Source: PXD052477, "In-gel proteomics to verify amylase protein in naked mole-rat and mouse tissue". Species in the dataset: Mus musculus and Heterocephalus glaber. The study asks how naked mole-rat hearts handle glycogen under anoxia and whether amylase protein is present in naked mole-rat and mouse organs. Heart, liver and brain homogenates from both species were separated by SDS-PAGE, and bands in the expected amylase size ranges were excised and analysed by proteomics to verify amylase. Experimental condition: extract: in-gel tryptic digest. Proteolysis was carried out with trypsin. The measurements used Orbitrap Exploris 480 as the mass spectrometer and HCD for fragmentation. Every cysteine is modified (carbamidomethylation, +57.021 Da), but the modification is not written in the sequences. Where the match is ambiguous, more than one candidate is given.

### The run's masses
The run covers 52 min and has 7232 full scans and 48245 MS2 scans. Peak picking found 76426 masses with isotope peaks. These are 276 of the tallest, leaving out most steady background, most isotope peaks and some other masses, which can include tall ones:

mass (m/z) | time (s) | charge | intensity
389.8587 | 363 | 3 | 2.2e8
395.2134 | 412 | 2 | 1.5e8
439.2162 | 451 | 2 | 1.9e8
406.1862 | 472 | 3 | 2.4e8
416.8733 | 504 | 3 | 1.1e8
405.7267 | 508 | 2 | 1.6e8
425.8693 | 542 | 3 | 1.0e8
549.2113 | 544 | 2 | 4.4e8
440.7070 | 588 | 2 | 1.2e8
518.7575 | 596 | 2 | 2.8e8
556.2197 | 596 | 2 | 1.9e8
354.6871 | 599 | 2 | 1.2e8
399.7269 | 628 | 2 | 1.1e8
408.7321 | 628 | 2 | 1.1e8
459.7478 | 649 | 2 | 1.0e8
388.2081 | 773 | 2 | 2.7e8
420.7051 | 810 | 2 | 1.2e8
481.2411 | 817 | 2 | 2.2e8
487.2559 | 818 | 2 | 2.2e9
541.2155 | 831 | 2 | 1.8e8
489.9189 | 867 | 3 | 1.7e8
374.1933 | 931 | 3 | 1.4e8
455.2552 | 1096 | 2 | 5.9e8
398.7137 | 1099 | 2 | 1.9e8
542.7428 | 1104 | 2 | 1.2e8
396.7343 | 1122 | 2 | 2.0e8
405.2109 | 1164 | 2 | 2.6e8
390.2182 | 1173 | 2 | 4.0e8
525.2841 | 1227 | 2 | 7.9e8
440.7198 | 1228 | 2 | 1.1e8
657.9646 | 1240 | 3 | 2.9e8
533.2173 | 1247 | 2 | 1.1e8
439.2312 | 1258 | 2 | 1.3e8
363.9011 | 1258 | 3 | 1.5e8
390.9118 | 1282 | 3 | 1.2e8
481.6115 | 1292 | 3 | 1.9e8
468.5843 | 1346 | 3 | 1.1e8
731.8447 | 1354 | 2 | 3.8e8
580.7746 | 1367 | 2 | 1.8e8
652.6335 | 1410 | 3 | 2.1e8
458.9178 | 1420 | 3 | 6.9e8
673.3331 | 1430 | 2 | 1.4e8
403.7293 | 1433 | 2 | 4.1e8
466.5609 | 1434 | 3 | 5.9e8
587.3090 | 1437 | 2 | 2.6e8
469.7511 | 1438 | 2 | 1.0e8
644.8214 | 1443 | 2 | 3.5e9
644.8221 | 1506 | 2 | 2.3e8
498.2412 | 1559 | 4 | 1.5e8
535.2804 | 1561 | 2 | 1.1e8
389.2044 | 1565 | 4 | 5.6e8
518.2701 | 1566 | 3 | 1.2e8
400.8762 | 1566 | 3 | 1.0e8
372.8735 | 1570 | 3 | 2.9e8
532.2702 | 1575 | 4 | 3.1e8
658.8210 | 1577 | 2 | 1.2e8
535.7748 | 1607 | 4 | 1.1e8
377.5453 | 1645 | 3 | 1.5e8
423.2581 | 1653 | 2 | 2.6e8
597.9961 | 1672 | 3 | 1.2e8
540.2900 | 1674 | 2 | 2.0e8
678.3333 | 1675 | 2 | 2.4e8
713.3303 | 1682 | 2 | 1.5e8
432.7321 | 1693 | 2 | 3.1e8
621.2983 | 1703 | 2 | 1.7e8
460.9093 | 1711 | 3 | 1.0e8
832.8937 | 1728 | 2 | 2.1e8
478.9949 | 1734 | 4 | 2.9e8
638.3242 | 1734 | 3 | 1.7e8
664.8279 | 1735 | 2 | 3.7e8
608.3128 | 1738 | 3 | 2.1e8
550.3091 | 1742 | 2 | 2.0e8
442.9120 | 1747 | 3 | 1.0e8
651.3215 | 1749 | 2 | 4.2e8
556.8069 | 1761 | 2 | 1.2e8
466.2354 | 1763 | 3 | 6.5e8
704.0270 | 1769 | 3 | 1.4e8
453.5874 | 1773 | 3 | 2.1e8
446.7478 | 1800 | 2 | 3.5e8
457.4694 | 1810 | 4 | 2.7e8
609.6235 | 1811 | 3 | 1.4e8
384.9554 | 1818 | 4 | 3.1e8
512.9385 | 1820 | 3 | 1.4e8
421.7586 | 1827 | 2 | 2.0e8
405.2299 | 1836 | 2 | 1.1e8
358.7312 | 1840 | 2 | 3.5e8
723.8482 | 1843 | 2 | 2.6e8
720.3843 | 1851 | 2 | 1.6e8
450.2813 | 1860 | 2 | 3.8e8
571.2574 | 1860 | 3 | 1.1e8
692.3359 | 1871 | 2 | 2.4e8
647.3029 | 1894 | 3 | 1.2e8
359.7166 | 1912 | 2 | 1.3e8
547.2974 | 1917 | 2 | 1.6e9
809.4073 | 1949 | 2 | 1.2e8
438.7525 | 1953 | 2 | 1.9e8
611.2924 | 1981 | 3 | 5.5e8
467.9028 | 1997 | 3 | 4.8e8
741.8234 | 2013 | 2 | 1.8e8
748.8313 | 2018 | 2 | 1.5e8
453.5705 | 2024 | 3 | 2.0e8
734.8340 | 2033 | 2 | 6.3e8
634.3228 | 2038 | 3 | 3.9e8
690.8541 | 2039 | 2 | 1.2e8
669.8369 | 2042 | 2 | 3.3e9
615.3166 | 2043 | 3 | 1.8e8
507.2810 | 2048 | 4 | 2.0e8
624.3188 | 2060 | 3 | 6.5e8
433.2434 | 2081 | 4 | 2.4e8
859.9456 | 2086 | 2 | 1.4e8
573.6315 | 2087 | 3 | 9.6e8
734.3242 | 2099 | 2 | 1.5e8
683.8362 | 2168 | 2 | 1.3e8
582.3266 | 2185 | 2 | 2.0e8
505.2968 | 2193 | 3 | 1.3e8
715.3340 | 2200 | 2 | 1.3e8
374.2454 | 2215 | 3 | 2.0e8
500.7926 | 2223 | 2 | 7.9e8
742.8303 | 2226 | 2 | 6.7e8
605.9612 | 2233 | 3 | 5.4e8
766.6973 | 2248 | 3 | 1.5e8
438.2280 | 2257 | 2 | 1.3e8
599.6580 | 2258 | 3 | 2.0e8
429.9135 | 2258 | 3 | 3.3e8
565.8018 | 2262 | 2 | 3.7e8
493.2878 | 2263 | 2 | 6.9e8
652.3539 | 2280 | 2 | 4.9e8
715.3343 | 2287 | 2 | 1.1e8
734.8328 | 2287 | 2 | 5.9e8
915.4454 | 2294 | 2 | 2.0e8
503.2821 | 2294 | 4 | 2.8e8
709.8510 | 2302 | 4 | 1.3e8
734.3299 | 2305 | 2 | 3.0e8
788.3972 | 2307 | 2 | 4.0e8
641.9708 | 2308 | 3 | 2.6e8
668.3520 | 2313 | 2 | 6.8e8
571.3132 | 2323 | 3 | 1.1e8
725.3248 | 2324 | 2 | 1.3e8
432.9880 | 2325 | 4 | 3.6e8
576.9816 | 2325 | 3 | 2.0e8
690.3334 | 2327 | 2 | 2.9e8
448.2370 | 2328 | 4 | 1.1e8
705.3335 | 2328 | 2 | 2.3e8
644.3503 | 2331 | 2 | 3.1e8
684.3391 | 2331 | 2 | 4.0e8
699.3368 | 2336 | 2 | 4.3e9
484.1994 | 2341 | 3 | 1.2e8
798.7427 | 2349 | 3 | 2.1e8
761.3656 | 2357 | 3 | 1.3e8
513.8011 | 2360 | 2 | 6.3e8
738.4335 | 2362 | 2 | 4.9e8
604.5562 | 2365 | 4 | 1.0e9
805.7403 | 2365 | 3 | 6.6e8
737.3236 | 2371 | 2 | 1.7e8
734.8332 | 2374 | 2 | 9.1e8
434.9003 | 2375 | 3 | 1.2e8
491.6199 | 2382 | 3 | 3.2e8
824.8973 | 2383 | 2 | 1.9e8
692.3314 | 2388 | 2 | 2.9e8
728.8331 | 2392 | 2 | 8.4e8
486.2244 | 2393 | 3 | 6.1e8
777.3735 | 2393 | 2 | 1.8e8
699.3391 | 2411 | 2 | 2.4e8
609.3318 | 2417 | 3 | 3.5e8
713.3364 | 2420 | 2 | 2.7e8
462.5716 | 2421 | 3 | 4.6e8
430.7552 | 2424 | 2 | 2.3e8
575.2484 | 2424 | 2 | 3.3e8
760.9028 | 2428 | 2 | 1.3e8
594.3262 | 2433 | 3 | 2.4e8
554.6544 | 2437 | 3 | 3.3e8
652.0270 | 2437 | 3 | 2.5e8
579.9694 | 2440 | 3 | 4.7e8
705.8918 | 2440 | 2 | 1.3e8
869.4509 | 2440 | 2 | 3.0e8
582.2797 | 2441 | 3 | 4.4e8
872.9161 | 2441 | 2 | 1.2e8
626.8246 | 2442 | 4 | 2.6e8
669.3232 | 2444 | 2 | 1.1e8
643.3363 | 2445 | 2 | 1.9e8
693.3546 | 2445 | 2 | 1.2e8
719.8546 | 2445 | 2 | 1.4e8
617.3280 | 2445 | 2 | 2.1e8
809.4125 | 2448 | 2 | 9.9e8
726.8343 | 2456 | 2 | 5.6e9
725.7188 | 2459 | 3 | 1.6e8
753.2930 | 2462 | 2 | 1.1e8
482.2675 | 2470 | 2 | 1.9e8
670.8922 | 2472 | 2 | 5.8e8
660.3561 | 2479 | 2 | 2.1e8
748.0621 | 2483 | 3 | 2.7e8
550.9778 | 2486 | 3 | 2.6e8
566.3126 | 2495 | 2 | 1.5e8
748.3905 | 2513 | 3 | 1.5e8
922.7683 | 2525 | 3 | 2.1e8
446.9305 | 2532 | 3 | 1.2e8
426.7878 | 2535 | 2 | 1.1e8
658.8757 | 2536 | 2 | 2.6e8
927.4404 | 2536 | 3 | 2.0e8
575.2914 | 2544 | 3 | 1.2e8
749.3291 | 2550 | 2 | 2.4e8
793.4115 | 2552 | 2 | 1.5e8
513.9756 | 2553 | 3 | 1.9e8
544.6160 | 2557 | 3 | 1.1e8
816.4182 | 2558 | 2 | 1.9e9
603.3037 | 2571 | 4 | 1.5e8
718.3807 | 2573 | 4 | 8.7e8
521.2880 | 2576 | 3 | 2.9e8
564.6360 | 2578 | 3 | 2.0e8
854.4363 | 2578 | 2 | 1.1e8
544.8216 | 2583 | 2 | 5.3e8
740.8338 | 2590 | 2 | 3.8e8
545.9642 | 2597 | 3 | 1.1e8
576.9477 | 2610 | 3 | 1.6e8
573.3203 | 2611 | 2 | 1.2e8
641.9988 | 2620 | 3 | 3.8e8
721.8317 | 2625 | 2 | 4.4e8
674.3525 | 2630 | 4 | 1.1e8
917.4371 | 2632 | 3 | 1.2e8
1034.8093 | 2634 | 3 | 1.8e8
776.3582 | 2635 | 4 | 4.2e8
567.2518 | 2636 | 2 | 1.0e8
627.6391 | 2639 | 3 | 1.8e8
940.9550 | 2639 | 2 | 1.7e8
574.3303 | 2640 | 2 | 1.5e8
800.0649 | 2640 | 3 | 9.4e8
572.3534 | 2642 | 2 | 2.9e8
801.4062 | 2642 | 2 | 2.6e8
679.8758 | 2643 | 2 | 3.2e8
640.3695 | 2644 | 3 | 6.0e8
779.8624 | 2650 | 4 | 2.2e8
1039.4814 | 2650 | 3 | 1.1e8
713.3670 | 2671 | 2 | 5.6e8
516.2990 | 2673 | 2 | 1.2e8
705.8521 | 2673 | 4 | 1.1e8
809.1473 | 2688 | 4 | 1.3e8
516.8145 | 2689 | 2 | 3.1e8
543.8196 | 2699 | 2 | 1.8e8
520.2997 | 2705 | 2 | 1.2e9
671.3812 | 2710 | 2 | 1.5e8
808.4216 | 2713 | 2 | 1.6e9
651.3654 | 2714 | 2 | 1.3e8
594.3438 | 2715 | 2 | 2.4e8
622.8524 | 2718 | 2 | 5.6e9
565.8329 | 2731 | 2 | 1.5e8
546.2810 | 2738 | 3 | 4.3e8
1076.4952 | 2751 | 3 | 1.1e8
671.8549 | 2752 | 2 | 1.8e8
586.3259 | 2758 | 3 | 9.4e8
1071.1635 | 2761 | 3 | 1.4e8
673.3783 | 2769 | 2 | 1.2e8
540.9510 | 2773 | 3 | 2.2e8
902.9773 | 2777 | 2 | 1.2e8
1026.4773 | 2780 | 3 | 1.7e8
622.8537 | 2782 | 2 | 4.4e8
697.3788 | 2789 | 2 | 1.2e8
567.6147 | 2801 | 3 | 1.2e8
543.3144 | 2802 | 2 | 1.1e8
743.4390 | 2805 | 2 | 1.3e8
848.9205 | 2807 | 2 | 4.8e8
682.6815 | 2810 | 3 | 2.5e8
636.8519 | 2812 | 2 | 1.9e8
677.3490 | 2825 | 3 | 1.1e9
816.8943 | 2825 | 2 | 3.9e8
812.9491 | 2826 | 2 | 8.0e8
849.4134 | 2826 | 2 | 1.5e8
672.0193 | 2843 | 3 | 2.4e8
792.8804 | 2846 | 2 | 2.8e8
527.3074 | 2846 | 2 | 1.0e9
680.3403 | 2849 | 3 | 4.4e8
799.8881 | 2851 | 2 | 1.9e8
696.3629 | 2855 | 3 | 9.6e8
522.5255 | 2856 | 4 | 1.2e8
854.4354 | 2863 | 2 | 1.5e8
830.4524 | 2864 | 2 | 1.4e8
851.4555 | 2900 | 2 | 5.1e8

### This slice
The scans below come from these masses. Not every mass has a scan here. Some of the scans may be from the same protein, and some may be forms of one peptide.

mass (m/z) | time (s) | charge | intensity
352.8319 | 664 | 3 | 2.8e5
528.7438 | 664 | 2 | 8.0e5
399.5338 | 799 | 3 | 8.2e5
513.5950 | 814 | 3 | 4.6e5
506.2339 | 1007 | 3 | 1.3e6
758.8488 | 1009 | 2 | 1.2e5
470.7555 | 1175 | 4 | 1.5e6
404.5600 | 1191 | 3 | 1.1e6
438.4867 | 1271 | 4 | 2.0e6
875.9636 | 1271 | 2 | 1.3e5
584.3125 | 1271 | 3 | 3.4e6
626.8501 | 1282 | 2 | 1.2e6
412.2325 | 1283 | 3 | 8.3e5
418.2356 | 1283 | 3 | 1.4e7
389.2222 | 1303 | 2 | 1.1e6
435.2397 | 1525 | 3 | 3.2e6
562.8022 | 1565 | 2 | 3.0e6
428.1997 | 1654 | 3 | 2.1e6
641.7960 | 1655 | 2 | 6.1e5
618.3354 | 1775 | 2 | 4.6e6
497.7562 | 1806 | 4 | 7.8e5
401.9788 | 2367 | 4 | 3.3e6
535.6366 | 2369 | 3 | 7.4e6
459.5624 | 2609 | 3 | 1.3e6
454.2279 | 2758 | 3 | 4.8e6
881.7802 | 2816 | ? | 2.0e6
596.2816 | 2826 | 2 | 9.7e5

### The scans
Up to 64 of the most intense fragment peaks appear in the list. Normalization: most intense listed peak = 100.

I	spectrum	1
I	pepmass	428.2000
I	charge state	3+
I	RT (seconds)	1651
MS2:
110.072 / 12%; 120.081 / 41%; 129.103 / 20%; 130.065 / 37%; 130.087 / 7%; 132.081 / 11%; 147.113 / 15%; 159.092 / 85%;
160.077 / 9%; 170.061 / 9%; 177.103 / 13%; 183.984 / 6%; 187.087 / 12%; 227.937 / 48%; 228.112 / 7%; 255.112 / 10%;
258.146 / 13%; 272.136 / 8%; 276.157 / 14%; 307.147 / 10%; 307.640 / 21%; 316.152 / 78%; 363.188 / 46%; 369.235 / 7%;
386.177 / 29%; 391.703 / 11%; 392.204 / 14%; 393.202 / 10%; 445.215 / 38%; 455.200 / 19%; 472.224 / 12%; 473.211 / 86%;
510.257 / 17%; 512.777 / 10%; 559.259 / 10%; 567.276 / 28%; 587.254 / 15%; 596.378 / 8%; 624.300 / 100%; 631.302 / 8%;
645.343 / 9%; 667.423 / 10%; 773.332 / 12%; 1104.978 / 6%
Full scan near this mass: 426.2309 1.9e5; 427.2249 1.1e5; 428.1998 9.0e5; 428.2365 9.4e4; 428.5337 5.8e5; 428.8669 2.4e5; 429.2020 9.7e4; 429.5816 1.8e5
Identified fragments: 120.081 (imm(F)), 129.103 (y(1)-H2O), 130.087 (y(1)-NH3), 147.113 (y(1)), 159.092 (imm(W)), 255.112 (b(2)-NH3), 258.146 (y(2)-H2O), 272.136 (b(2)), 276.157 (y(2)), 363.188 (y(3)), 386.177 (b(3)), 445.215 (a(4)), 455.200 (b(4)-H2O), 473.211 (b(4)), 510.257 (y(4)), 567.276 (y(5)), 624.300 (y(6)), 773.332 (b(7))
Possible sequences:
* DRNSWGGFSEK: 99%

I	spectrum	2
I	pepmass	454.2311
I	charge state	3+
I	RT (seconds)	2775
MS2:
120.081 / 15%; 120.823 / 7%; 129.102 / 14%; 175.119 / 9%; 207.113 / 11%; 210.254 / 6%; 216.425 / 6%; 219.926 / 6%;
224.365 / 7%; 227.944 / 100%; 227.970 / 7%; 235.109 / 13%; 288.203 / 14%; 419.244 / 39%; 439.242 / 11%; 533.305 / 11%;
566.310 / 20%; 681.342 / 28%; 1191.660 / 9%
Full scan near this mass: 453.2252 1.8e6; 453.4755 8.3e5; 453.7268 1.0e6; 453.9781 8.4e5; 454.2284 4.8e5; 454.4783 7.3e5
Identified fragments: 120.081 (imm(F)), 175.119 (y(1)), 207.113 (int. SF-CO), 235.109 (int. SF), 288.203 (y(2)), 419.244 (y(3)), 533.305 (b(5)), 566.310 (y(4)), 681.342 (y(5))
Possible sequences:
* GKSFLM[+15.9949]DFMLR: 99%

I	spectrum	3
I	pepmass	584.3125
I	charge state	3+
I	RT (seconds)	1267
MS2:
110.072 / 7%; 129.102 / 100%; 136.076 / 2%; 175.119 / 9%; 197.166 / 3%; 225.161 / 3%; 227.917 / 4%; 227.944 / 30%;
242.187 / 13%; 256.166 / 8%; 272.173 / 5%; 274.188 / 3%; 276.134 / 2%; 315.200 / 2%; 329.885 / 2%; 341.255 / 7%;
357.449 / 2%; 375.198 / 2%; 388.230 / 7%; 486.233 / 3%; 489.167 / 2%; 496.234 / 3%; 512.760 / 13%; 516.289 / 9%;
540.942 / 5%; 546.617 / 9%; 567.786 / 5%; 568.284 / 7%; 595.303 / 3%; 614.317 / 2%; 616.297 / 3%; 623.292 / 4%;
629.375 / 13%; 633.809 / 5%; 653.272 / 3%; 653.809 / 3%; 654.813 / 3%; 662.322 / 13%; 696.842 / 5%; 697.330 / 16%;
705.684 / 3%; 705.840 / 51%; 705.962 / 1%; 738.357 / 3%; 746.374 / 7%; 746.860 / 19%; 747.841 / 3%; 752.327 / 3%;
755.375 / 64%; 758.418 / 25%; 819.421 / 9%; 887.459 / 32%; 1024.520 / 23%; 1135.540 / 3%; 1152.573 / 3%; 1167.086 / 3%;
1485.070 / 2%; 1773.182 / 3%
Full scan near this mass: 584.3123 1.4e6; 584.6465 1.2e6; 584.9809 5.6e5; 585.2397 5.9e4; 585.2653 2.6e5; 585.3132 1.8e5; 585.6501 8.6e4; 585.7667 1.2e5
Identified fragments: 110.072 (imm(H)), 175.119 (y(1)), 225.161 (b(2)-NH3), 242.187 (b(2)), 274.188 (y(2)), 315.200 (int. KVS), 341.255 (b(3)), 388.230 (y(3)), 512.760 (y(8)^2), 516.289 (y(4)), 546.617 (y(14)^3), 567.786 (y(9)-H2O^2), 568.284 (y(9)-NH3^2), 629.375 (y(5)), 633.809 (y(10)^2), 653.809 (y(11)-NH3^2), 662.322 (y(11)^2), 696.842 (y(12)-H2O^2), 697.330 (y(12)-NH3^2), 705.840 (y(12)^2), 746.374 (y(13)-H2O^2), 746.860 (y(13)-NH3^2), 755.375 (y(13)^2), 758.418 (y(6)), 819.421 (y(14)^2), 887.459 (y(7)), 1024.520 (y(8)), 1135.540 (y(9)-NH3), 1152.573 (y(9))
Possible sequences:
* LKVSGNQHEELQNVR: 99%

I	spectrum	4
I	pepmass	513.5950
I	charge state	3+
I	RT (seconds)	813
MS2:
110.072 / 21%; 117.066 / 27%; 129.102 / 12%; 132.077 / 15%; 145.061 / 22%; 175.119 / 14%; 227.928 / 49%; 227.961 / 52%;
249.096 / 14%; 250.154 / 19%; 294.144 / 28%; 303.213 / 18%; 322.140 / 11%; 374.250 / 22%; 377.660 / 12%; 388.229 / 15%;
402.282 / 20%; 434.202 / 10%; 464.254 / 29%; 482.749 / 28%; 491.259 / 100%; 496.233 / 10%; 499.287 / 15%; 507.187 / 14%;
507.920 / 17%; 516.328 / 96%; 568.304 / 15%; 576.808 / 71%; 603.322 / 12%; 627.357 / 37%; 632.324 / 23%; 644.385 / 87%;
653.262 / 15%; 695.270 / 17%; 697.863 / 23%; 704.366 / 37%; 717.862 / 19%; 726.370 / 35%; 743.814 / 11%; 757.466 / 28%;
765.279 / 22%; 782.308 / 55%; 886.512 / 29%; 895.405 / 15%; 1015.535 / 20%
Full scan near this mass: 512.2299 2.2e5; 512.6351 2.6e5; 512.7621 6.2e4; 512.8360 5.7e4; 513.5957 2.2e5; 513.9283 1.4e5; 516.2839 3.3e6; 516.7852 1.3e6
Identified fragments: 110.072 (imm(H)), 117.066 (a(2)), 129.102 (y(1)-H2O), 145.061 (b(2)), 250.154 (y(4)-NH3^2), 303.213 (y(2)), 402.282 (y(3)), 507.187 (b(5)-NH3), 507.920 (precursor-NH3^3), 516.328 (y(4)), 568.304 (y(9)-NH3^2), 576.808 (y(9)^2), 627.357 (y(5)-NH3), 632.324 (y(10)-NH3^2), 644.385 (y(5)), 653.262 (b(6)), 697.863 (y(11)^2), 717.862 (y(12)-NH3^2), 726.370 (y(12)^2), 757.466 (y(6)), 765.279 (b(7)-NH3), 782.308 (b(7)), 886.512 (y(7)), 895.405 (b(8))
Possible sequences:
* SGNQHEELQNVRK: 99%

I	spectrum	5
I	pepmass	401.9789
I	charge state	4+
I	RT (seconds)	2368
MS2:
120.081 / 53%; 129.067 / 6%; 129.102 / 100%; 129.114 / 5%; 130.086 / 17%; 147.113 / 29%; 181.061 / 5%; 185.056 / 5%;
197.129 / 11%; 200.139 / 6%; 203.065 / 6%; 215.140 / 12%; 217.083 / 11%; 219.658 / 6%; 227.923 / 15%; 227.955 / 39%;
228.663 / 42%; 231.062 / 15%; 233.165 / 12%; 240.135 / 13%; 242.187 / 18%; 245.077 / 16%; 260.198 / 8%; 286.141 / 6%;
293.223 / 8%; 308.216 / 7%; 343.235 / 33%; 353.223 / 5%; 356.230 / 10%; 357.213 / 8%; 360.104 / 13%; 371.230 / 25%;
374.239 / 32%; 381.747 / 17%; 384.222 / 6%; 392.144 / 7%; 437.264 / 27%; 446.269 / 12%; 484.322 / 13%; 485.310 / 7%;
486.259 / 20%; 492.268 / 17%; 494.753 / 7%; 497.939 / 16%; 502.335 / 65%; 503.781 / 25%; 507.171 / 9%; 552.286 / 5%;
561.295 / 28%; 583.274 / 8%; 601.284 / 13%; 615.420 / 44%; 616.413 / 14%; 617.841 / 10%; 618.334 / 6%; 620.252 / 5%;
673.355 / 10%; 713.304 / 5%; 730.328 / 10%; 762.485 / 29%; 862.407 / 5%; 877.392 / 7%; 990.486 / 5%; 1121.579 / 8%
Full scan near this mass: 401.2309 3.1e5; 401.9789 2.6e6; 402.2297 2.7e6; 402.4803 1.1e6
Identified fragments: 120.081 (imm(F)), 129.102 (y(1)-H2O), 130.086 (y(1)-NH3), 147.113 (y(1)), 203.065 (int. DD-CO), 217.083 (int. DE-CO), 231.062 (int. DD), 242.187 (b(2)), 245.077 (int. DE), 260.198 (y(2)), 308.216 (y(5)^2), 343.235 (a(3)), 353.223 (b(3)-H2O), 356.230 (y(3)-H2O), 357.213 (y(3)-NH3), 360.104 (int. DDE), 371.230 (b(3)), 374.239 (y(3)), 381.747 (y(6)^2), 392.144 (int. DEF), 437.264 (y(7)-H2O^2), 446.269 (y(7)^2), 484.322 (b(4)), 485.310 (y(4)-NH3), 486.259 (int. KEID), 497.939 (y(12)^3), 502.335 (y(4)), 503.781 (y(8)^2), 507.171 (int. DDEF), 552.286 (b(9)^2), 561.295 (y(9)^2), 615.420 (y(5)), 617.841 (y(10)^2), 673.355 (b(11)^2), 762.485 (y(6)), 990.486 (b(8)), 1121.579 (y(9))
Possible sequences:
* LKEIDDEFIKNLK: 99%

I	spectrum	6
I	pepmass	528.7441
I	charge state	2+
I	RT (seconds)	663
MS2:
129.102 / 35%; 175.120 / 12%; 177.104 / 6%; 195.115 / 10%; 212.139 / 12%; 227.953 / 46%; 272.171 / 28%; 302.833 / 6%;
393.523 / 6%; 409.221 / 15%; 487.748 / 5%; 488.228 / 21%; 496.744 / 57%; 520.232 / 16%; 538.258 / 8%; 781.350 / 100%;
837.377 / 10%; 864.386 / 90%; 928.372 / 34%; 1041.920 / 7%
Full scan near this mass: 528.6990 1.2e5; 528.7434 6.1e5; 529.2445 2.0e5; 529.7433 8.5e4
Identified fragments: 175.120 (y(1)), 212.139 (b(2)-CH4SO), 409.221 (y(3)), 496.744 (precursor-CH4SO^2), 520.232 (precursor-NH3^2), 538.258 (y(4)), 781.350 (y(7)), 864.386 (y(8)-CH4SO)
Possible sequences:
* KM[+15.9949]GGEEFSR: 99%

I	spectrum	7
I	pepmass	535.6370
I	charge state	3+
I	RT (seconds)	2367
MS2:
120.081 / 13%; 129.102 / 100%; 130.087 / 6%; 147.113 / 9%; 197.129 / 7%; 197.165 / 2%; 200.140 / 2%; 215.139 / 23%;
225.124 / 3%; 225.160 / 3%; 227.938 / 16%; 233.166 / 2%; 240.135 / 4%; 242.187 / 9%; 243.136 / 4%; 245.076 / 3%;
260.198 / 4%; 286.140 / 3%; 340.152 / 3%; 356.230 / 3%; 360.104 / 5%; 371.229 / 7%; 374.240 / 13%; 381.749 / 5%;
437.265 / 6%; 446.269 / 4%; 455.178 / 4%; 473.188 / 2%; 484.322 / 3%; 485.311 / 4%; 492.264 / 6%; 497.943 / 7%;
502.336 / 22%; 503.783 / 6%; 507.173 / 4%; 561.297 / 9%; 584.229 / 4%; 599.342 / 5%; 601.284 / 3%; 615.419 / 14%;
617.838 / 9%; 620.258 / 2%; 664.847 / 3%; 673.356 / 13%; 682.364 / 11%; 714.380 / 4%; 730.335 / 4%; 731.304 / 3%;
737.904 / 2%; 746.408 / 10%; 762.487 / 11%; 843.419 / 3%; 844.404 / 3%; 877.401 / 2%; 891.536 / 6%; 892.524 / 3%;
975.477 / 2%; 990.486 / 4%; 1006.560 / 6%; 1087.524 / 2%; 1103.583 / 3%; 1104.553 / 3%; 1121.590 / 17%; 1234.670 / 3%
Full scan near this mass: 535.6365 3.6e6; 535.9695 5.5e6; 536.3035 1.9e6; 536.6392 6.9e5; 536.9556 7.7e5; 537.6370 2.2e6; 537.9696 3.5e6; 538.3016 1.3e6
The same neutral mass as scan 5, in a different charge state and at about the same time. Recurring here: that scan's y(6), y(6)^2, y(7)^2, y(8)^2, y(9), y(9)^2, y(10)^2 and y(12)^3.
Identified fragments: 120.081 (imm(F)), 129.102 (y(1)-H2O), 130.087 (y(1)-NH3), 147.113 (y(1)), 215.139 (int. EI-CO), 225.124 (int. EI-H2O), 225.160 (b(2)-NH3), 242.187 (b(2)), 243.136 (int. EI), 245.076 (int. DE), 260.198 (y(2)), 356.230 (y(3)-H2O), 360.104 (int. DDE), 371.229 (b(3)), 374.240 (y(3)), 381.749 (y(6)^2), 437.265 (y(7)-H2O^2), 446.269 (y(7)^2), 473.188 (int. EIDD), 484.322 (b(4)), 485.311 (y(4)-NH3), 497.943 (y(12)^3), 502.336 (y(4)), 503.783 (y(8)^2), 507.173 (int. DDEF), 561.297 (y(9)^2), 599.342 (b(5)), 615.419 (y(5)), 617.838 (y(10)^2), 664.847 (b(11)-NH3^2), 673.356 (b(11)^2), 682.364 (y(11)^2), 714.380 (b(6)), 737.904 (y(12)-NH3^2), 746.408 (y(12)^2), 762.487 (y(6)), 843.419 (b(7)), 891.536 (y(7)), 990.486 (b(8)), 1006.560 (y(8)), 1104.553 (y(9)-NH3), 1121.590 (y(9)), 1234.670 (y(10))
Possible sequences:
* LKEIDDEFIKNLK: 99%

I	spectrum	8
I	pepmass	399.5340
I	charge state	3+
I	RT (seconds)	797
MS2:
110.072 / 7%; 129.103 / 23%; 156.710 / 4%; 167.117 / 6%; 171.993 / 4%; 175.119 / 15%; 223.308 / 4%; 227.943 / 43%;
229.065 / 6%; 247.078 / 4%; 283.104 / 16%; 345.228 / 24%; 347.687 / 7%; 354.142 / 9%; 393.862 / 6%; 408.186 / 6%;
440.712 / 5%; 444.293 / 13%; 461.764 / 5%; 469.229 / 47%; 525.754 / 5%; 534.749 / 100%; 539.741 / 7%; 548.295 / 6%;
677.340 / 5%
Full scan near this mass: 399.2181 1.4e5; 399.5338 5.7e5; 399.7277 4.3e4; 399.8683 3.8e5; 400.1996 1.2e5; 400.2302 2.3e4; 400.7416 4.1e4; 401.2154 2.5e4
Identified fragments: 175.119 (y(1)), 347.687 (y(5)^2), 393.862 (precursor-NH3^3), 469.229 (y(8)^2), 534.749 (y(9)^2), 548.295 (y(4)-NH3), 677.340 (y(5)-NH3)
Possible sequences:
* KMGGEEFSRR: 99%

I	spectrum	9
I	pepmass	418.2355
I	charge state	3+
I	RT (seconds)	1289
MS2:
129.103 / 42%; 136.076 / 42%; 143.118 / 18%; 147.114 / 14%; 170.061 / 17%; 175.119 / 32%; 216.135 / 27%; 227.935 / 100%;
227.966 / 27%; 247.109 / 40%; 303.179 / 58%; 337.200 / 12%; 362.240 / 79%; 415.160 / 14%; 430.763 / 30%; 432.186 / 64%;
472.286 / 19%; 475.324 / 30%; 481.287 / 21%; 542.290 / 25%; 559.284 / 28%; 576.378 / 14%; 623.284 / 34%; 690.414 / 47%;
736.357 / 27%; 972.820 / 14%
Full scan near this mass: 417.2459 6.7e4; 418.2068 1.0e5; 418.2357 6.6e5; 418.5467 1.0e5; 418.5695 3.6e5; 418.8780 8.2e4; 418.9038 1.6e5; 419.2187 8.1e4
Identified fragments: 129.103 (y(1)-H2O), 136.076 (imm(Y)), 147.114 (y(1)), 216.135 (int. SK), 337.200 (y(6)-NH3^2), 362.240 (y(3)), 430.763 (y(8)^2), 432.186 (b(4)-H2O), 472.286 (y(9)-H2O^2), 475.324 (y(4)), 481.287 (y(9)^2), 690.414 (y(6))
Possible sequences:
* QYTGINTISKK: 99%

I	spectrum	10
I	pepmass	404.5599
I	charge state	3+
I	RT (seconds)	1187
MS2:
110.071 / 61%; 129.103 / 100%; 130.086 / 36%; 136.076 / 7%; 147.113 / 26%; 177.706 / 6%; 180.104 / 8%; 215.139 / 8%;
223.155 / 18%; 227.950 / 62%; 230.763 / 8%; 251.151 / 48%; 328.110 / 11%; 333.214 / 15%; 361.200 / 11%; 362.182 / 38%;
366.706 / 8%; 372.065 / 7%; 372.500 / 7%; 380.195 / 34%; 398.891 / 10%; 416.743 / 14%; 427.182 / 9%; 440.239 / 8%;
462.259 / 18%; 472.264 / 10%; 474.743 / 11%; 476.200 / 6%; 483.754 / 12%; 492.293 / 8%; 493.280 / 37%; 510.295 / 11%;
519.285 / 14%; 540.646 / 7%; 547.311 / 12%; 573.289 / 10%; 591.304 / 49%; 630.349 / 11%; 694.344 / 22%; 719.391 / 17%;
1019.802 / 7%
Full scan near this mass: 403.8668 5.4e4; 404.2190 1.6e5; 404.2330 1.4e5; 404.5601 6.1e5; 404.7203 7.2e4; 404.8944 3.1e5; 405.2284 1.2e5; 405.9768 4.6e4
Identified fragments: 110.071 (imm(H)), 129.103 (y(1)-H2O), 130.086 (y(1)-NH3), 147.113 (y(1)), 223.155 (a(2)), 251.151 (b(2)), 333.214 (y(3)), 362.182 (b(3)-H2O), 366.706 (b(6)-H2O^2), 380.195 (b(3)), 398.891 (precursor-NH3^3), 416.743 (y(7)^2), 440.239 (b(7)^2), 462.259 (y(4)), 472.264 (y(8)-H2O^2), 474.743 (b(8)-H2O^2), 483.754 (b(8)^2), 493.280 (b(4)), 573.289 (y(5)-H2O), 591.304 (y(5)), 719.391 (y(6))
Possible sequences:
* HLQ[+0.9840]LKEESVK: 99%

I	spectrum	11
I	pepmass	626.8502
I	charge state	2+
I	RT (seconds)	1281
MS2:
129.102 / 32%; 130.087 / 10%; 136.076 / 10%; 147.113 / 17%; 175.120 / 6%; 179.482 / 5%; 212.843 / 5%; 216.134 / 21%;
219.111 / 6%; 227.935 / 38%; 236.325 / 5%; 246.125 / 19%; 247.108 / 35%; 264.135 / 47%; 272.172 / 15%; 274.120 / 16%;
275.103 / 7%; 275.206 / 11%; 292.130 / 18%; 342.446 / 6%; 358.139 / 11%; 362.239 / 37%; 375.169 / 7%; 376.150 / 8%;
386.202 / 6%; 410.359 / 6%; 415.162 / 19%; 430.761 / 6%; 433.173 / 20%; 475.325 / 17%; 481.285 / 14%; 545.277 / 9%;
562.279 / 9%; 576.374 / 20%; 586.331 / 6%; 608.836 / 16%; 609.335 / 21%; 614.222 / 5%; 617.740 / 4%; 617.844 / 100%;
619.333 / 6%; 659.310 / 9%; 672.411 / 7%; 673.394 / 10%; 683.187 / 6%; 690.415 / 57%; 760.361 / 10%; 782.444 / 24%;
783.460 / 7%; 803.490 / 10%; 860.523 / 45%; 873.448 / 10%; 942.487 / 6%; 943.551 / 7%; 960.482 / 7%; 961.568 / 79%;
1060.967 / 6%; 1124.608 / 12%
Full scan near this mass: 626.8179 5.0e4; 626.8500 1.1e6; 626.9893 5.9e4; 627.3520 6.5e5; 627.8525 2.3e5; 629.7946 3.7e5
The same neutral mass as scan 9, in a different charge state and at about the same time. Shared peaks include that scan's y(1), y(3), y(4), y(6), y(8)^2 and y(9)^2.
Identified fragments: 129.102 (y(1)-H2O), 130.087 (y(1)-NH3), 136.076 (imm(Y)), 147.113 (y(1)), 216.134 (int. SK), 264.135 (a(2)), 274.120 (b(2)-H2O), 275.103 (b(2)-NH3), 275.206 (y(2)), 292.130 (b(2)), 362.239 (y(3)), 375.169 (b(3)-H2O), 376.150 (b(3)-NH3), 386.202 (int. TGIN), 430.761 (y(8)^2), 433.173 (b(4)-NH3), 475.325 (y(4)), 481.285 (y(9)^2), 545.277 (b(5)-H2O), 576.374 (y(5)), 617.844 (precursor-H2O^2), 659.310 (b(6)-H2O), 672.411 (y(6)-H2O), 673.394 (y(6)-NH3), 690.415 (y(6)), 760.361 (b(7)-H2O), 803.490 (y(7)), 860.523 (y(8)), 873.448 (b(8)-H2O), 943.551 (y(9)-H2O), 960.482 (b(9)-H2O), 961.568 (y(9))
Possible sequences:
* QYTGINTISKK: 99%

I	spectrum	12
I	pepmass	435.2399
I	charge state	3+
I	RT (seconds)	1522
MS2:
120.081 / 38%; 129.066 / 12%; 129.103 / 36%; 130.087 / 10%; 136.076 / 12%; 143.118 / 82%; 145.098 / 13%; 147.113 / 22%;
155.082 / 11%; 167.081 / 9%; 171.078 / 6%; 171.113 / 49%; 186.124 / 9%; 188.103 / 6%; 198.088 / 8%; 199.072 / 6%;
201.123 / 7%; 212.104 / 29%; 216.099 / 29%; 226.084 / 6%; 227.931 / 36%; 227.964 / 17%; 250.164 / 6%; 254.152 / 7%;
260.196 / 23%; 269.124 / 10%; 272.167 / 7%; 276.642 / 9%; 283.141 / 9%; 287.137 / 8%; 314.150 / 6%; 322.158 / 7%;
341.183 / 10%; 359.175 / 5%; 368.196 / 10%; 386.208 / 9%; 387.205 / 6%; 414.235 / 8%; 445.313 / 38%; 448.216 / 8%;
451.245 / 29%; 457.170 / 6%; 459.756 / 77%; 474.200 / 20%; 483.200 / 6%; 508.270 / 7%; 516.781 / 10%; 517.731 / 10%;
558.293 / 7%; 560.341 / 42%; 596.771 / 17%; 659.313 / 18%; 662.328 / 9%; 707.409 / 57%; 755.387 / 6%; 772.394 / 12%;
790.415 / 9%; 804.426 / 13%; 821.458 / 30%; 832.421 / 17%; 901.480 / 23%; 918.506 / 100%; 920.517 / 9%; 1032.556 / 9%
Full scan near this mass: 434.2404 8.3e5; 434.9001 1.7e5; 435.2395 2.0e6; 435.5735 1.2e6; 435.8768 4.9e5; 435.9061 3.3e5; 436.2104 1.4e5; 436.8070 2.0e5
Identified fragments: 120.081 (imm(F)), 129.103 (y(1)-H2O), 130.087 (y(1)-NH3), 143.118 (a(2)), 147.113 (y(1)), 171.113 (b(2)), 186.124 (int. GK), 188.103 (int. TN-CO), 198.088 (int. TN-H2O), 212.104 (int. NP), 216.099 (int. TN), 254.152 (b(3)-H2O), 260.196 (y(2)), 269.124 (int. ATN-H2O), 287.137 (int. ATN), 368.196 (b(4)-H2O), 386.208 (b(4)), 414.235 (int. DGKL), 445.313 (y(4)), 448.216 (int. FDGK), 451.245 (y(8)-NH3^2), 459.756 (y(8)^2), 474.200 (int. PNFD), 508.270 (y(9)-NH3^2), 516.781 (y(9)^2), 558.293 (y(10)-H2O^2), 560.341 (y(5)), 659.313 (int. PNFDGK), 707.409 (y(6)), 804.426 (y(7)-NH3), 821.458 (y(7)), 901.480 (y(8)-NH3), 918.506 (y(8)), 1032.556 (y(9))
Possible sequences:
* VATNPNFDGKLK: 99%

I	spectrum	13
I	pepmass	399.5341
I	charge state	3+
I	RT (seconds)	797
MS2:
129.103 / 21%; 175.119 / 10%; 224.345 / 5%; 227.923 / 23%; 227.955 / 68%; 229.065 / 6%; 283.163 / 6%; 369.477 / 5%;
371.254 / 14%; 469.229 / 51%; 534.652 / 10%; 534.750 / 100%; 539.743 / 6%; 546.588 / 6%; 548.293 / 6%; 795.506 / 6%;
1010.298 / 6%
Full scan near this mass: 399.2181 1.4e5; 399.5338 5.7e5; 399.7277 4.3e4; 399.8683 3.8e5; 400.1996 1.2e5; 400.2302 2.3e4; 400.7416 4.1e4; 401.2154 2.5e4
Same precursor as scan 8 and at about the same time. Recurring here: scan 8's y(1), y(8)^2 and y(9)^2.
Identified fragments: 175.119 (y(1)), 283.163 (y(4)^2), 469.229 (y(8)^2), 534.750 (y(9)^2), 548.293 (y(4)-NH3)
Possible sequences:
* KMGGEEFSRR: 90%

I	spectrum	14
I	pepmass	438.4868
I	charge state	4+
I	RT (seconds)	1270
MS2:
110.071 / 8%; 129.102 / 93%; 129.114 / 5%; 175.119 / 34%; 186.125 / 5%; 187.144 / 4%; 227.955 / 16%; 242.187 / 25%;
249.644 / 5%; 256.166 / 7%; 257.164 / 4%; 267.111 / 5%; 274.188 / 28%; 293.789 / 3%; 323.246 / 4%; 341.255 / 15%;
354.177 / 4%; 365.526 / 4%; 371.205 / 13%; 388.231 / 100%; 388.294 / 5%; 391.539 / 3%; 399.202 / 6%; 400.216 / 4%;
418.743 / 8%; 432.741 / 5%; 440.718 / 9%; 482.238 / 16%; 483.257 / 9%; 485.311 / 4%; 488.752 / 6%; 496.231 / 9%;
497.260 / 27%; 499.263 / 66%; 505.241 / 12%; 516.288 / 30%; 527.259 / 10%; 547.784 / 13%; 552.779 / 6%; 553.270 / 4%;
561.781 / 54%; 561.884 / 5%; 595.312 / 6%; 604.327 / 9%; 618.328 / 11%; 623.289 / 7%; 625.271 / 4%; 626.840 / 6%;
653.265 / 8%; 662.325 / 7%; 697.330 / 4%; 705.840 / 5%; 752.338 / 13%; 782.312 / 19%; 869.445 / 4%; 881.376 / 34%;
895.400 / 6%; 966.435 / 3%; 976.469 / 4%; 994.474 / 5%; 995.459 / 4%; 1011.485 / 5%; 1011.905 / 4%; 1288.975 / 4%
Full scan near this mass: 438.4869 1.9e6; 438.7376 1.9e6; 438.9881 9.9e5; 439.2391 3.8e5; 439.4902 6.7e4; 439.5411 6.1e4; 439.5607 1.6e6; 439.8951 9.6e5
Same neutral mass as scan 3, in a different charge state and at about the same time. Recurring here: that scan's b(2), b(3), y(1), y(2), y(3), y(4), y(11)^2 and y(12)^2.
Identified fragments: 110.071 (imm(H)), 129.114 (imm(R)), 175.119 (y(1)), 242.187 (b(2)), 257.164 (y(2)-NH3), 267.111 (int. HE), 274.188 (y(2)), 323.246 (b(3)-H2O), 341.255 (b(3)), 371.205 (y(3)-NH3), 388.231 (y(3)), 432.741 (b(8)^2), 485.311 (b(5)), 488.752 (b(9)-NH3^2), 497.260 (b(9)^2), 499.263 (y(4)-NH3), 516.288 (y(4)), 552.779 (b(10)-H2O^2), 553.270 (b(10)-NH3^2), 561.781 (b(10)^2), 618.328 (b(11)^2), 662.325 (y(11)^2), 697.330 (y(12)-NH3^2), 705.840 (y(12)^2), 869.445 (y(7)-H2O)
Possible sequences:
* LKVSGNQHEELQNVR: 98%

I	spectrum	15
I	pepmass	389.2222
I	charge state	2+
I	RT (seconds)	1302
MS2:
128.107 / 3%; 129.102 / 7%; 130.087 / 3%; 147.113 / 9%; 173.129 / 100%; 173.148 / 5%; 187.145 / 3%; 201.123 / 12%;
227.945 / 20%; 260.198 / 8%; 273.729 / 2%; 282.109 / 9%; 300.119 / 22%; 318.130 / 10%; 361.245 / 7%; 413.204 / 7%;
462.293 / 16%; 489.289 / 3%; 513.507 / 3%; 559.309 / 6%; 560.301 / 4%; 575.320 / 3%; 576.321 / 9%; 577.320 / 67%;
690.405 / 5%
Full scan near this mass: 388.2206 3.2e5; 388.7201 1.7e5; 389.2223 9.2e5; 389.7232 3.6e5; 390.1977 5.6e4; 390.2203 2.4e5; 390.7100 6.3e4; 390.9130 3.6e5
Identified fragments: 129.102 (y(1)-H2O), 130.087 (y(1)-NH3), 147.113 (y(1)), 173.129 (a(2)), 201.123 (b(2)), 260.198 (y(2)), 300.119 (int. DTT-H2O), 318.130 (int. DTT), 361.245 (y(3)), 462.293 (y(4)), 559.309 (y(5)-H2O), 577.320 (y(5)), 690.405 (y(6))
Possible sequences:
* SLDTTIK: 99%

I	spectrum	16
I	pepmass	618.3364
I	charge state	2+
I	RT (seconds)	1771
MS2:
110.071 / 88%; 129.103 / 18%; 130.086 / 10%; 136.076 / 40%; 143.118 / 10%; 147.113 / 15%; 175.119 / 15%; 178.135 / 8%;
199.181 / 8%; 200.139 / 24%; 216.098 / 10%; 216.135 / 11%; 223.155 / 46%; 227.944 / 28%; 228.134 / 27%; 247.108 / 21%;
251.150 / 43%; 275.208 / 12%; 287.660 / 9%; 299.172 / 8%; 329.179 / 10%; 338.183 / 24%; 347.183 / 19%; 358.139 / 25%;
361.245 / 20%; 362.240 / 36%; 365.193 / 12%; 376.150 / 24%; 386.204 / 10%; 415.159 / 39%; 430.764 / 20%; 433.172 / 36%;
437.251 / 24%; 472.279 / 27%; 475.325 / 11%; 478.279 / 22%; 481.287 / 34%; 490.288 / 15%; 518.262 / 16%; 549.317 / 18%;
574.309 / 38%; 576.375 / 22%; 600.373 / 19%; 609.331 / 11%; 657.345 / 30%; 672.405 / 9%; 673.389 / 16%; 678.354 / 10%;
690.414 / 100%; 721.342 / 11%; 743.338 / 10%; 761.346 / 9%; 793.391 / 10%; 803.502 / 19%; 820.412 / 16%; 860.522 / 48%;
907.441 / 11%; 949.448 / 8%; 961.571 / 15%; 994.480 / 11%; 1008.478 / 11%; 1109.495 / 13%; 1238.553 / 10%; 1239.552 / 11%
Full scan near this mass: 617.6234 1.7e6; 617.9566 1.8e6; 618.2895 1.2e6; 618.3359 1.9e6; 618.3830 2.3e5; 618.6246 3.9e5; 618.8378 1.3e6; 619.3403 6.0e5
Against scan 9, the neutral mass is about 17.03 Da lighter. Shared peaks include scan 9's y(1), y(3), y(4), y(6), y(8)^2 and y(9)^2.
Identified fragments: 129.103 (y(1)-H2O), 130.086 (y(1)-NH3), 136.076 (imm(Y)), 147.113 (y(1)), 200.139 (int. IN-CO), 216.098 (int. NT), 216.135 (int. SK), 228.134 (int. IN), 247.108 (a(2)), 275.208 (y(2)), 358.139 (b(3)-H2O), 362.240 (y(3)), 376.150 (b(3)), 386.204 (int. TGIN), 415.159 (b(4)-H2O), 430.764 (y(8)^2), 433.172 (b(4)), 472.279 (y(9)-H2O^2), 475.325 (y(4)), 481.287 (y(9)^2), 576.375 (y(5)), 609.331 (precursor-H2O^2), 672.405 (y(6)-H2O), 673.389 (y(6)-NH3), 690.414 (y(6)), 743.338 (b(7)-H2O), 761.346 (b(7)), 803.502 (y(7)), 860.522 (y(8)), 961.571 (y(9))
Possible sequences:
* [-17.0265]-QYTGINTISKK: 99%

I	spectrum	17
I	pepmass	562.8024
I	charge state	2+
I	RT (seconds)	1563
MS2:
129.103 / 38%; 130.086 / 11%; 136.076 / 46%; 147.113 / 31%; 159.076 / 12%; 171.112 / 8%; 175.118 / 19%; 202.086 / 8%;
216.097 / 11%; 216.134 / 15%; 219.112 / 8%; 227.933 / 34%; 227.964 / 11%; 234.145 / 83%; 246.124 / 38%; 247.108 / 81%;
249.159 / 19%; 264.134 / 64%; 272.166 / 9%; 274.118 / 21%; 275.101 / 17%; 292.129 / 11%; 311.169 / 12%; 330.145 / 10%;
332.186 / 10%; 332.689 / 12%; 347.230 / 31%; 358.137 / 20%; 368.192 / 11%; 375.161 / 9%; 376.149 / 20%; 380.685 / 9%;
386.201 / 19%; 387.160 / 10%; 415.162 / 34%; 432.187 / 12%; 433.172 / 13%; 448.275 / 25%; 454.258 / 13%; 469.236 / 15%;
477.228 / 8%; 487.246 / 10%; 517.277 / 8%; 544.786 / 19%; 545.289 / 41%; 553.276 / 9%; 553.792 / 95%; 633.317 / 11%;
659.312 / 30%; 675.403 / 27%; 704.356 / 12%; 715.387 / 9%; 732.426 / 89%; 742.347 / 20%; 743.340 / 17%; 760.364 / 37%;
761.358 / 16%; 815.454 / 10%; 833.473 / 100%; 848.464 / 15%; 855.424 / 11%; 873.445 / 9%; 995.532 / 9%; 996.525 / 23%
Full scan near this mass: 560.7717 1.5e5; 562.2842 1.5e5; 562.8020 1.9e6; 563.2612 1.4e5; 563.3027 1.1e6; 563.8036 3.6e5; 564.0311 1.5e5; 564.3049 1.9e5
Relative to scan 9, the neutral mass is about 128.09 Da lighter. Recurring here: scan 9's y(1). Moved by the same mass: that scan's y(3) to 234.145 (y(2) here), y(4) to 347.230 (y(3) here).
Identified fragments: 129.103 (y(1)-H2O), 130.086 (y(1)-NH3), 136.076 (imm(Y)), 147.113 (y(1)), 159.076 (int. TG), 171.112 (int. GI), 216.097 (int. NT), 216.134 (y(2)-H2O), 234.145 (y(2)), 264.134 (a(2)), 274.118 (b(2)-H2O), 275.101 (b(2)-NH3), 292.129 (b(2)), 347.230 (y(3)), 375.161 (b(3)-H2O), 376.149 (b(3)-NH3), 386.201 (int. TGIN), 432.187 (b(4)-H2O), 433.172 (b(4)-NH3), 448.275 (y(4)), 545.289 (y(5)-NH3), 553.792 (precursor-H2O^2), 659.312 (b(6)-H2O), 675.403 (y(6)), 732.426 (y(7)), 760.364 (b(7)-H2O), 815.454 (y(8)-H2O), 833.473 (y(8)), 873.445 (b(8)-H2O), 996.525 (y(9))
Possible sequences:
* QYTGINTISK: 99%

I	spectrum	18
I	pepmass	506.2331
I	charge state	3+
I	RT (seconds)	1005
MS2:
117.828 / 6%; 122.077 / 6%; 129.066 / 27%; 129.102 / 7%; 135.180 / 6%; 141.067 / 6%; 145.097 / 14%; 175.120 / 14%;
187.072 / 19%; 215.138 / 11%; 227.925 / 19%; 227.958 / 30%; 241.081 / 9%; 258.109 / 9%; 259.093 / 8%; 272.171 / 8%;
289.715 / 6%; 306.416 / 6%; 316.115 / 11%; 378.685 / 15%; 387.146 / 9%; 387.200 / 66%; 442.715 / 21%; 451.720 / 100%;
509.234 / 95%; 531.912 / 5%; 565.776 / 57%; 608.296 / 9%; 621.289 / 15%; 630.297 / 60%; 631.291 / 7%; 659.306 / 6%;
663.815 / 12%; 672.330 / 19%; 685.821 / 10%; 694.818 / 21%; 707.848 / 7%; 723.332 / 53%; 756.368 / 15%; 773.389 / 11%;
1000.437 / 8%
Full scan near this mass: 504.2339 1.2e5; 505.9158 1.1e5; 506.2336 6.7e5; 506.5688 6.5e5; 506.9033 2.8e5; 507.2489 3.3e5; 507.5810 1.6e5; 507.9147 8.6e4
Identified fragments: 129.066 (b(2)), 175.120 (y(1)), 187.072 (int. GE), 241.081 (int. EE-H2O), 258.109 (b(3)), 259.093 (int. EE), 316.115 (int. GEE), 378.685 (y(6)-NH3^2), 387.146 (b(4)), 387.200 (y(6)^2), 442.715 (y(7)-H2O^2), 451.720 (y(7)^2), 509.234 (y(8)^2), 565.776 (y(9)^2), 621.289 (y(10)-H2O^2), 630.297 (y(10)^2), 659.306 (y(5)-NH3), 685.821 (y(11)-H2O^2), 694.818 (y(11)^2), 723.332 (y(12)^2), 756.368 (y(6)-NH3), 773.389 (y(6)), 1000.437 (y(8)-NH3)
Possible sequences:
* AGEEIDEPSERER: 99%

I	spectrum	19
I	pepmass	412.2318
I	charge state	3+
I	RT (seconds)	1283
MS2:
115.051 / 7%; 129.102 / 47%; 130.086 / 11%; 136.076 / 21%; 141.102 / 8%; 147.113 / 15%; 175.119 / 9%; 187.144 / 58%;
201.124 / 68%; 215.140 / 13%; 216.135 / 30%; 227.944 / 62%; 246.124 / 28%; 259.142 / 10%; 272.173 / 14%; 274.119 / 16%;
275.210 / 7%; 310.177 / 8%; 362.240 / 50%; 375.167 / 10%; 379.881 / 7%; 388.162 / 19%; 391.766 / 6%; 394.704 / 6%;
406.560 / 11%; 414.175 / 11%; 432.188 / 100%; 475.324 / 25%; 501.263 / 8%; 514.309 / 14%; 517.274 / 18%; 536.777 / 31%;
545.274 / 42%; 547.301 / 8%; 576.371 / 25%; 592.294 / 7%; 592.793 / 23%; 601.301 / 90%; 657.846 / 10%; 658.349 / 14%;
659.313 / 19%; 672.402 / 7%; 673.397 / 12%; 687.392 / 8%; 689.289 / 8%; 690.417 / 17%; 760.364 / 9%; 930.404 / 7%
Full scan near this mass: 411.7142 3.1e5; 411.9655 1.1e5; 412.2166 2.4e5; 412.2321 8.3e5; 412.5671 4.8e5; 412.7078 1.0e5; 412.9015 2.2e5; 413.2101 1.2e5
Compared with scan 9, this peptide measures about 18.01 Da lighter. Shared peaks include that scan's y(1), y(3), y(4) and y(6).
Identified fragments: 129.102 (y(1)-H2O), 130.086 (y(1)-NH3), 136.076 (imm(Y)), 147.113 (y(1)), 274.119 (b(2)-H2O), 275.210 (y(2)), 362.240 (y(3)), 375.167 (b(3)), 406.560 (precursor-NH3^3), 414.175 (b(4)-H2O), 432.188 (b(4)), 475.324 (y(4)), 517.274 (a(5)), 545.274 (b(5)), 576.371 (y(5)), 659.313 (b(6)), 672.402 (y(6)-H2O), 673.397 (y(6)-NH3), 690.417 (y(6)), 760.364 (b(7))
Possible sequences:
* QYT[-18.0106]GINTISKK: 80%

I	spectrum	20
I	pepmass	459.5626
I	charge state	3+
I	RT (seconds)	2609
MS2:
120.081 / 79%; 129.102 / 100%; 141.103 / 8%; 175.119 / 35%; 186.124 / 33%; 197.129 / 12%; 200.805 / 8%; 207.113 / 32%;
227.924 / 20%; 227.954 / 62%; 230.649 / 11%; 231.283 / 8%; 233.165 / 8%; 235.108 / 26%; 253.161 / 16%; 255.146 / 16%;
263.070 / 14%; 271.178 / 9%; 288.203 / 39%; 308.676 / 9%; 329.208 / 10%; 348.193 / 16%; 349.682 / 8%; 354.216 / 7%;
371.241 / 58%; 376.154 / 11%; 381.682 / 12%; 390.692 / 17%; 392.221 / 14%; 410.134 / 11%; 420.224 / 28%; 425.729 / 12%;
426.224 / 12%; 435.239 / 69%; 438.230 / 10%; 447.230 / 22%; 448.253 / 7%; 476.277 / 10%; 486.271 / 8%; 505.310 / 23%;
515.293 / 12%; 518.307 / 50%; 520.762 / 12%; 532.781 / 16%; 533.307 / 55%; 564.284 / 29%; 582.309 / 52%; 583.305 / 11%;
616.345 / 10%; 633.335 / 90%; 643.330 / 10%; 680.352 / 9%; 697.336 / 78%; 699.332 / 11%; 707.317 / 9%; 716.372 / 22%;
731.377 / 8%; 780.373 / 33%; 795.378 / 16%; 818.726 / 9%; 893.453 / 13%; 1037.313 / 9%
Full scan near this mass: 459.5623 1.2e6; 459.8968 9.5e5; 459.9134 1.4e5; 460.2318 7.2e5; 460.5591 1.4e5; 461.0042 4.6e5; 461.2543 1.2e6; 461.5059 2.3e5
Relative to scan 2, this peptide measures about 15.99 Da heavier. Shared peaks include that scan's b(5), y(1) and y(2). Moved by the same mass: that scan's y(3) to 435.239, y(4) to 582.309, y(5) to 697.336.
Identified fragments: 120.081 (imm(F)), 175.119 (y(1)), 186.124 (b(2)), 255.146 (b(3)-H2O), 271.178 (y(2)-NH3), 288.203 (y(2)), 348.193 (int. SFL), 371.241 (y(3)-CH4SO), 376.154 (int. LM[+15.9949]D), 420.224 (b(4)), 435.239 (y(3)), 438.230 (precursor-CH4SO^3), 515.293 (b(5)-H2O), 518.307 (y(4)-CH4SO), 533.307 (b(5)), 582.309 (y(4)), 616.345 (b(6)-CH4SO), 633.335 (y(5)-CH4SO), 680.352 (b(6)), 697.336 (y(5)), 731.377 (b(7)-CH4SO), 780.373 (y(6)-CH4SO), 795.378 (b(7)), 893.453 (y(7)-CH4SO)
Possible sequences:
* GKSFLM[+15.9949]DFM[+15.9949]LR: 99%

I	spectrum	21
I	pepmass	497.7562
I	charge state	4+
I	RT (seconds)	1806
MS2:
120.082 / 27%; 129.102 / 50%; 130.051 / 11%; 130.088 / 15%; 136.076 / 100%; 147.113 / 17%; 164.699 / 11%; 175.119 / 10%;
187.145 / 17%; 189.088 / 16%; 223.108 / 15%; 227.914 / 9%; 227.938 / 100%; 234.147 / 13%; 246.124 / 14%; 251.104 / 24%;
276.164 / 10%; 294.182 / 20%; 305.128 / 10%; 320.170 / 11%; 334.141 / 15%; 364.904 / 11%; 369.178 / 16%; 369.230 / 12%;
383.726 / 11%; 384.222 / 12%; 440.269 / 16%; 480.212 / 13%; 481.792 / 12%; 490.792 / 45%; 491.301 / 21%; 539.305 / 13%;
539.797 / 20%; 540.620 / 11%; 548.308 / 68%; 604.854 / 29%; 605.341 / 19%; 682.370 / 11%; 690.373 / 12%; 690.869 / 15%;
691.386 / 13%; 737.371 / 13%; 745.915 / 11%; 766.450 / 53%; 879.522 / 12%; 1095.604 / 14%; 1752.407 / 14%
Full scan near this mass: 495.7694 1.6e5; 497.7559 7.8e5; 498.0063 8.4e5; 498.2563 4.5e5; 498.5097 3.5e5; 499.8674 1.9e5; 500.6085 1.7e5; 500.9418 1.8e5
Identified fragments: 120.082 (imm(F)), 129.102 (y(1)-H2O), 130.088 (y(1)-NH3), 136.076 (imm(Y)), 147.113 (y(1)), 189.088 (int. ST), 223.108 (a(2)), 251.104 (b(2)), 276.164 (y(4)^2), 294.182 (y(2)), 334.141 (b(3)-H2O), 383.726 (y(6)^2), 440.269 (y(7)^2), 480.212 (b(4)), 481.792 (y(8)-H2O^2), 490.792 (y(8)^2), 539.305 (y(9)-H2O^2), 539.797 (y(9)-NH3^2), 548.308 (y(9)^2), 604.854 (y(10)^2), 690.373 (y(12)^2), 690.869 (y(12)^2 iso1), 766.450 (y(6)), 879.522 (y(7)), 1095.604 (y(9))
Possible sequences:
* YSTQEGNLDTLSKKEFK: 99%

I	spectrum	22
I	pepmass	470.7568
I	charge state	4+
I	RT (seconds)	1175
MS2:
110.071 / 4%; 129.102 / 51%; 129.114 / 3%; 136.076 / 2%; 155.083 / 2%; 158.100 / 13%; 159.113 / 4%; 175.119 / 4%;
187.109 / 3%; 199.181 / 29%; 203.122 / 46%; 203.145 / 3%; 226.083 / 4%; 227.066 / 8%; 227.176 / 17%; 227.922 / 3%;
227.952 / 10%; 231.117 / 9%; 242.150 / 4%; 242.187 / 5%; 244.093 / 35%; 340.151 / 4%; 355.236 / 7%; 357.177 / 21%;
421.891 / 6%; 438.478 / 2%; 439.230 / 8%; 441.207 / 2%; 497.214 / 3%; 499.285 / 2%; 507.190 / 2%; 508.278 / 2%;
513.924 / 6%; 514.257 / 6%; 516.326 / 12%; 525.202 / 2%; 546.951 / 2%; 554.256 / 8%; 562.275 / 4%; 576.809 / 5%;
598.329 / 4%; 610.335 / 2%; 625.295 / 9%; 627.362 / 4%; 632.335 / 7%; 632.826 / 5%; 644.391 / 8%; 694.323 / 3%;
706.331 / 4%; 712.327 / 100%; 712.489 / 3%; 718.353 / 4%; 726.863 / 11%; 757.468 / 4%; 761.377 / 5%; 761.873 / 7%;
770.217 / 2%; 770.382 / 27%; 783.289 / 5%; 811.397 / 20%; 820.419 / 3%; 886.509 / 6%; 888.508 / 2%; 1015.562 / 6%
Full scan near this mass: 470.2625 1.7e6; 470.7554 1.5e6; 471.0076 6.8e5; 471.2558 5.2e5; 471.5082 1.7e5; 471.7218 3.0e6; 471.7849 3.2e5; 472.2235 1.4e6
Compared with scan 14, this peptide measures about 129.08 Da heavier. The peaks in common include scan 14's b(2). Shifted by that mass, divided by the ion's charge: that scan's y(11)^2 to 726.863 (y(12)^2 here), y(12)^2 to 770.382 (y(13)^2 here).
Identified fragments: 110.071 (imm(H)), 129.102 (y(1)-H2O), 129.114 (imm(R)), 242.187 (b(2)), 508.278 (y(8)^2), 513.924 (y(13)^3), 514.257 (y(13)^3 iso1), 516.326 (y(4)), 546.951 (y(14)^3), 562.275 (b(10)^2), 576.809 (y(9)^2), 627.362 (y(5)-NH3), 632.335 (y(10)-NH3^2), 644.391 (y(5)), 718.353 (y(12)-NH3^2), 726.863 (y(12)^2), 757.468 (y(6)), 761.377 (y(13)-H2O^2), 761.873 (y(13)-NH3^2), 770.382 (y(13)^2), 811.397 (y(14)-NH3^2), 886.509 (y(7)), 1015.562 (y(8))
Possible sequences:
* LKVSGN[+0.9840]QHEELQNVRK: 60%
* LKVSGNQ[+0.9840]HEELQNVRK: 35%
Localization is not certain.

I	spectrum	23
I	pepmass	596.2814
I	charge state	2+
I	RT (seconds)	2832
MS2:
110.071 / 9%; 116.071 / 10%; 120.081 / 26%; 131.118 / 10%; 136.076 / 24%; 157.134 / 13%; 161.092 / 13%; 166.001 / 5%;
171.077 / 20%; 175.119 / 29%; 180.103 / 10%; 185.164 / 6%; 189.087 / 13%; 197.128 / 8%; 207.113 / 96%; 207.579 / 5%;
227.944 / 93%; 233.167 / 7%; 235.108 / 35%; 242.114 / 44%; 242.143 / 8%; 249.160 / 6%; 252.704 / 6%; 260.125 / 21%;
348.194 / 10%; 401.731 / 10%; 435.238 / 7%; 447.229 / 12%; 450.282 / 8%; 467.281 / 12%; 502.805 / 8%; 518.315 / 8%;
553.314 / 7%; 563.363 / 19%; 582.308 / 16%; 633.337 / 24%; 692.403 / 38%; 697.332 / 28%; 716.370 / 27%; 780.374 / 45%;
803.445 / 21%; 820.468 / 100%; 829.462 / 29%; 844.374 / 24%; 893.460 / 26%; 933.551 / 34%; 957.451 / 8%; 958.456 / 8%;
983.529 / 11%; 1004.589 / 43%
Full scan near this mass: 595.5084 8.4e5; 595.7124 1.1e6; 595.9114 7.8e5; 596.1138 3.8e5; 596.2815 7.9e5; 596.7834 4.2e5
Against scan 20, this peptide measures about 185.12 Da lighter. Recurring here: scan 20's y(1), y(3), y(4) and y(5). Moved by the same mass: scan 20's b(4) to 235.108 (b(2) here), b(5) to 348.194 (b(3) here).
Identified fragments: 120.081 (imm(F)), 175.119 (y(1)), 207.113 (a(2)), 235.108 (b(2)), 348.194 (b(3)), 435.238 (y(3)), 582.308 (y(4)), 633.337 (y(5)-CH4SO), 697.332 (y(5)), 780.374 (y(6)-CH4SO), 844.374 (y(6)), 893.460 (y(7)-CH4SO), 957.451 (y(7)), 958.456 (y(7) iso1)
Possible sequences:
* SFLM[+15.9949]DFM[+15.9949]LR: 99%

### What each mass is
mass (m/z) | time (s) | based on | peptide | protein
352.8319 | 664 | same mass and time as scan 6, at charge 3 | KM[+15.9949]GGEEFSR | Atl1
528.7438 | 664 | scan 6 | KM[+15.9949]GGEEFSR | Atl1
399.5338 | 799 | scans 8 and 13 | KMGGEEFSRR | Atl1
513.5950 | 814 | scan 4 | SGNQHEELQNVRK | Atl1
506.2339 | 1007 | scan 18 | AGEEIDEPSERER | Znf512
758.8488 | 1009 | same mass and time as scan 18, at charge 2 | AGEEIDEPSERER | Znf512
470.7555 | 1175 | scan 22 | LKVSGN[+0.9840]QHEELQNVRK (site uncertain) | Atl1
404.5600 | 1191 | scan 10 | HLQ[+0.9840]LKEESVK | Atl1
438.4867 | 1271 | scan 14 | LKVSGNQHEELQNVR | Atl1
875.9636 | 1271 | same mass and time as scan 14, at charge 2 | LKVSGNQHEELQNVR | Atl1
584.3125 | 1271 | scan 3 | LKVSGNQHEELQNVR | Atl1
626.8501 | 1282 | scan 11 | QYTGINTISKK | ACTR3
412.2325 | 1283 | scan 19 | QYT[-18.0106]GINTISKK (uncertain) | ACTR3, if the peptide is right
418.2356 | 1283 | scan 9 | QYTGINTISKK | ACTR3
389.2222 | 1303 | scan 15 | SLDTTIK | S100a9
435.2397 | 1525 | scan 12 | VATNPNFDGKLK | Atl1
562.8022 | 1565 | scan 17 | QYTGINTISK | ACTR3
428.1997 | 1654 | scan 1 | DRNSWGGFSEK | Atl1
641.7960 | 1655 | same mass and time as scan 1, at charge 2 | DRNSWGGFSEK | Atl1
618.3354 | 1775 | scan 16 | [-17.0265]-QYTGINTISKK | ACTR3
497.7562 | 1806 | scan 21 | YSTQEGNLDTLSKKEFK | S100a9
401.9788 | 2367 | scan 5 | LKEIDDEFIKNLK | Atl1
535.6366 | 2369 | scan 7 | LKEIDDEFIKNLK | Atl1
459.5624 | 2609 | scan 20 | GKSFLM[+15.9949]DFM[+15.9949]LR | Atl1
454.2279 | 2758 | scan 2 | GKSFLM[+15.9949]DFMLR | Atl1
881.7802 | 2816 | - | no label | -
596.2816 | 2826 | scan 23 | SFLM[+15.9949]DFM[+15.9949]LR | Atl1

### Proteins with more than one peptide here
- Scans 1, 2, 3, 4, 5, 6, 7, 8, 10, 12, 13, 14, 20, 22 and 23: 11 peptides of Atlastin-1 (Atl1, Q8BH66, Mus musculus). These scans cover residues 7-17, 79-89, 240-255, 276-298, 391-400 and 407-416 of its 558 residues.
- Scans 9, 11, 16 and 17: 2 peptides of Actin-related protein 3 (ACTR3, A0A0N8EST3, Heterocephalus glaber). These scans cover residues 255-265 of its 418 residues. Scan 19 may belong here too.
- Scans 15 and 21: 2 peptides of Protein S100-A9 (S100a9, A0AAX6QA00, Heterocephalus glaber). These scans cover residues 32-38 and 43-59 of its 139 residues.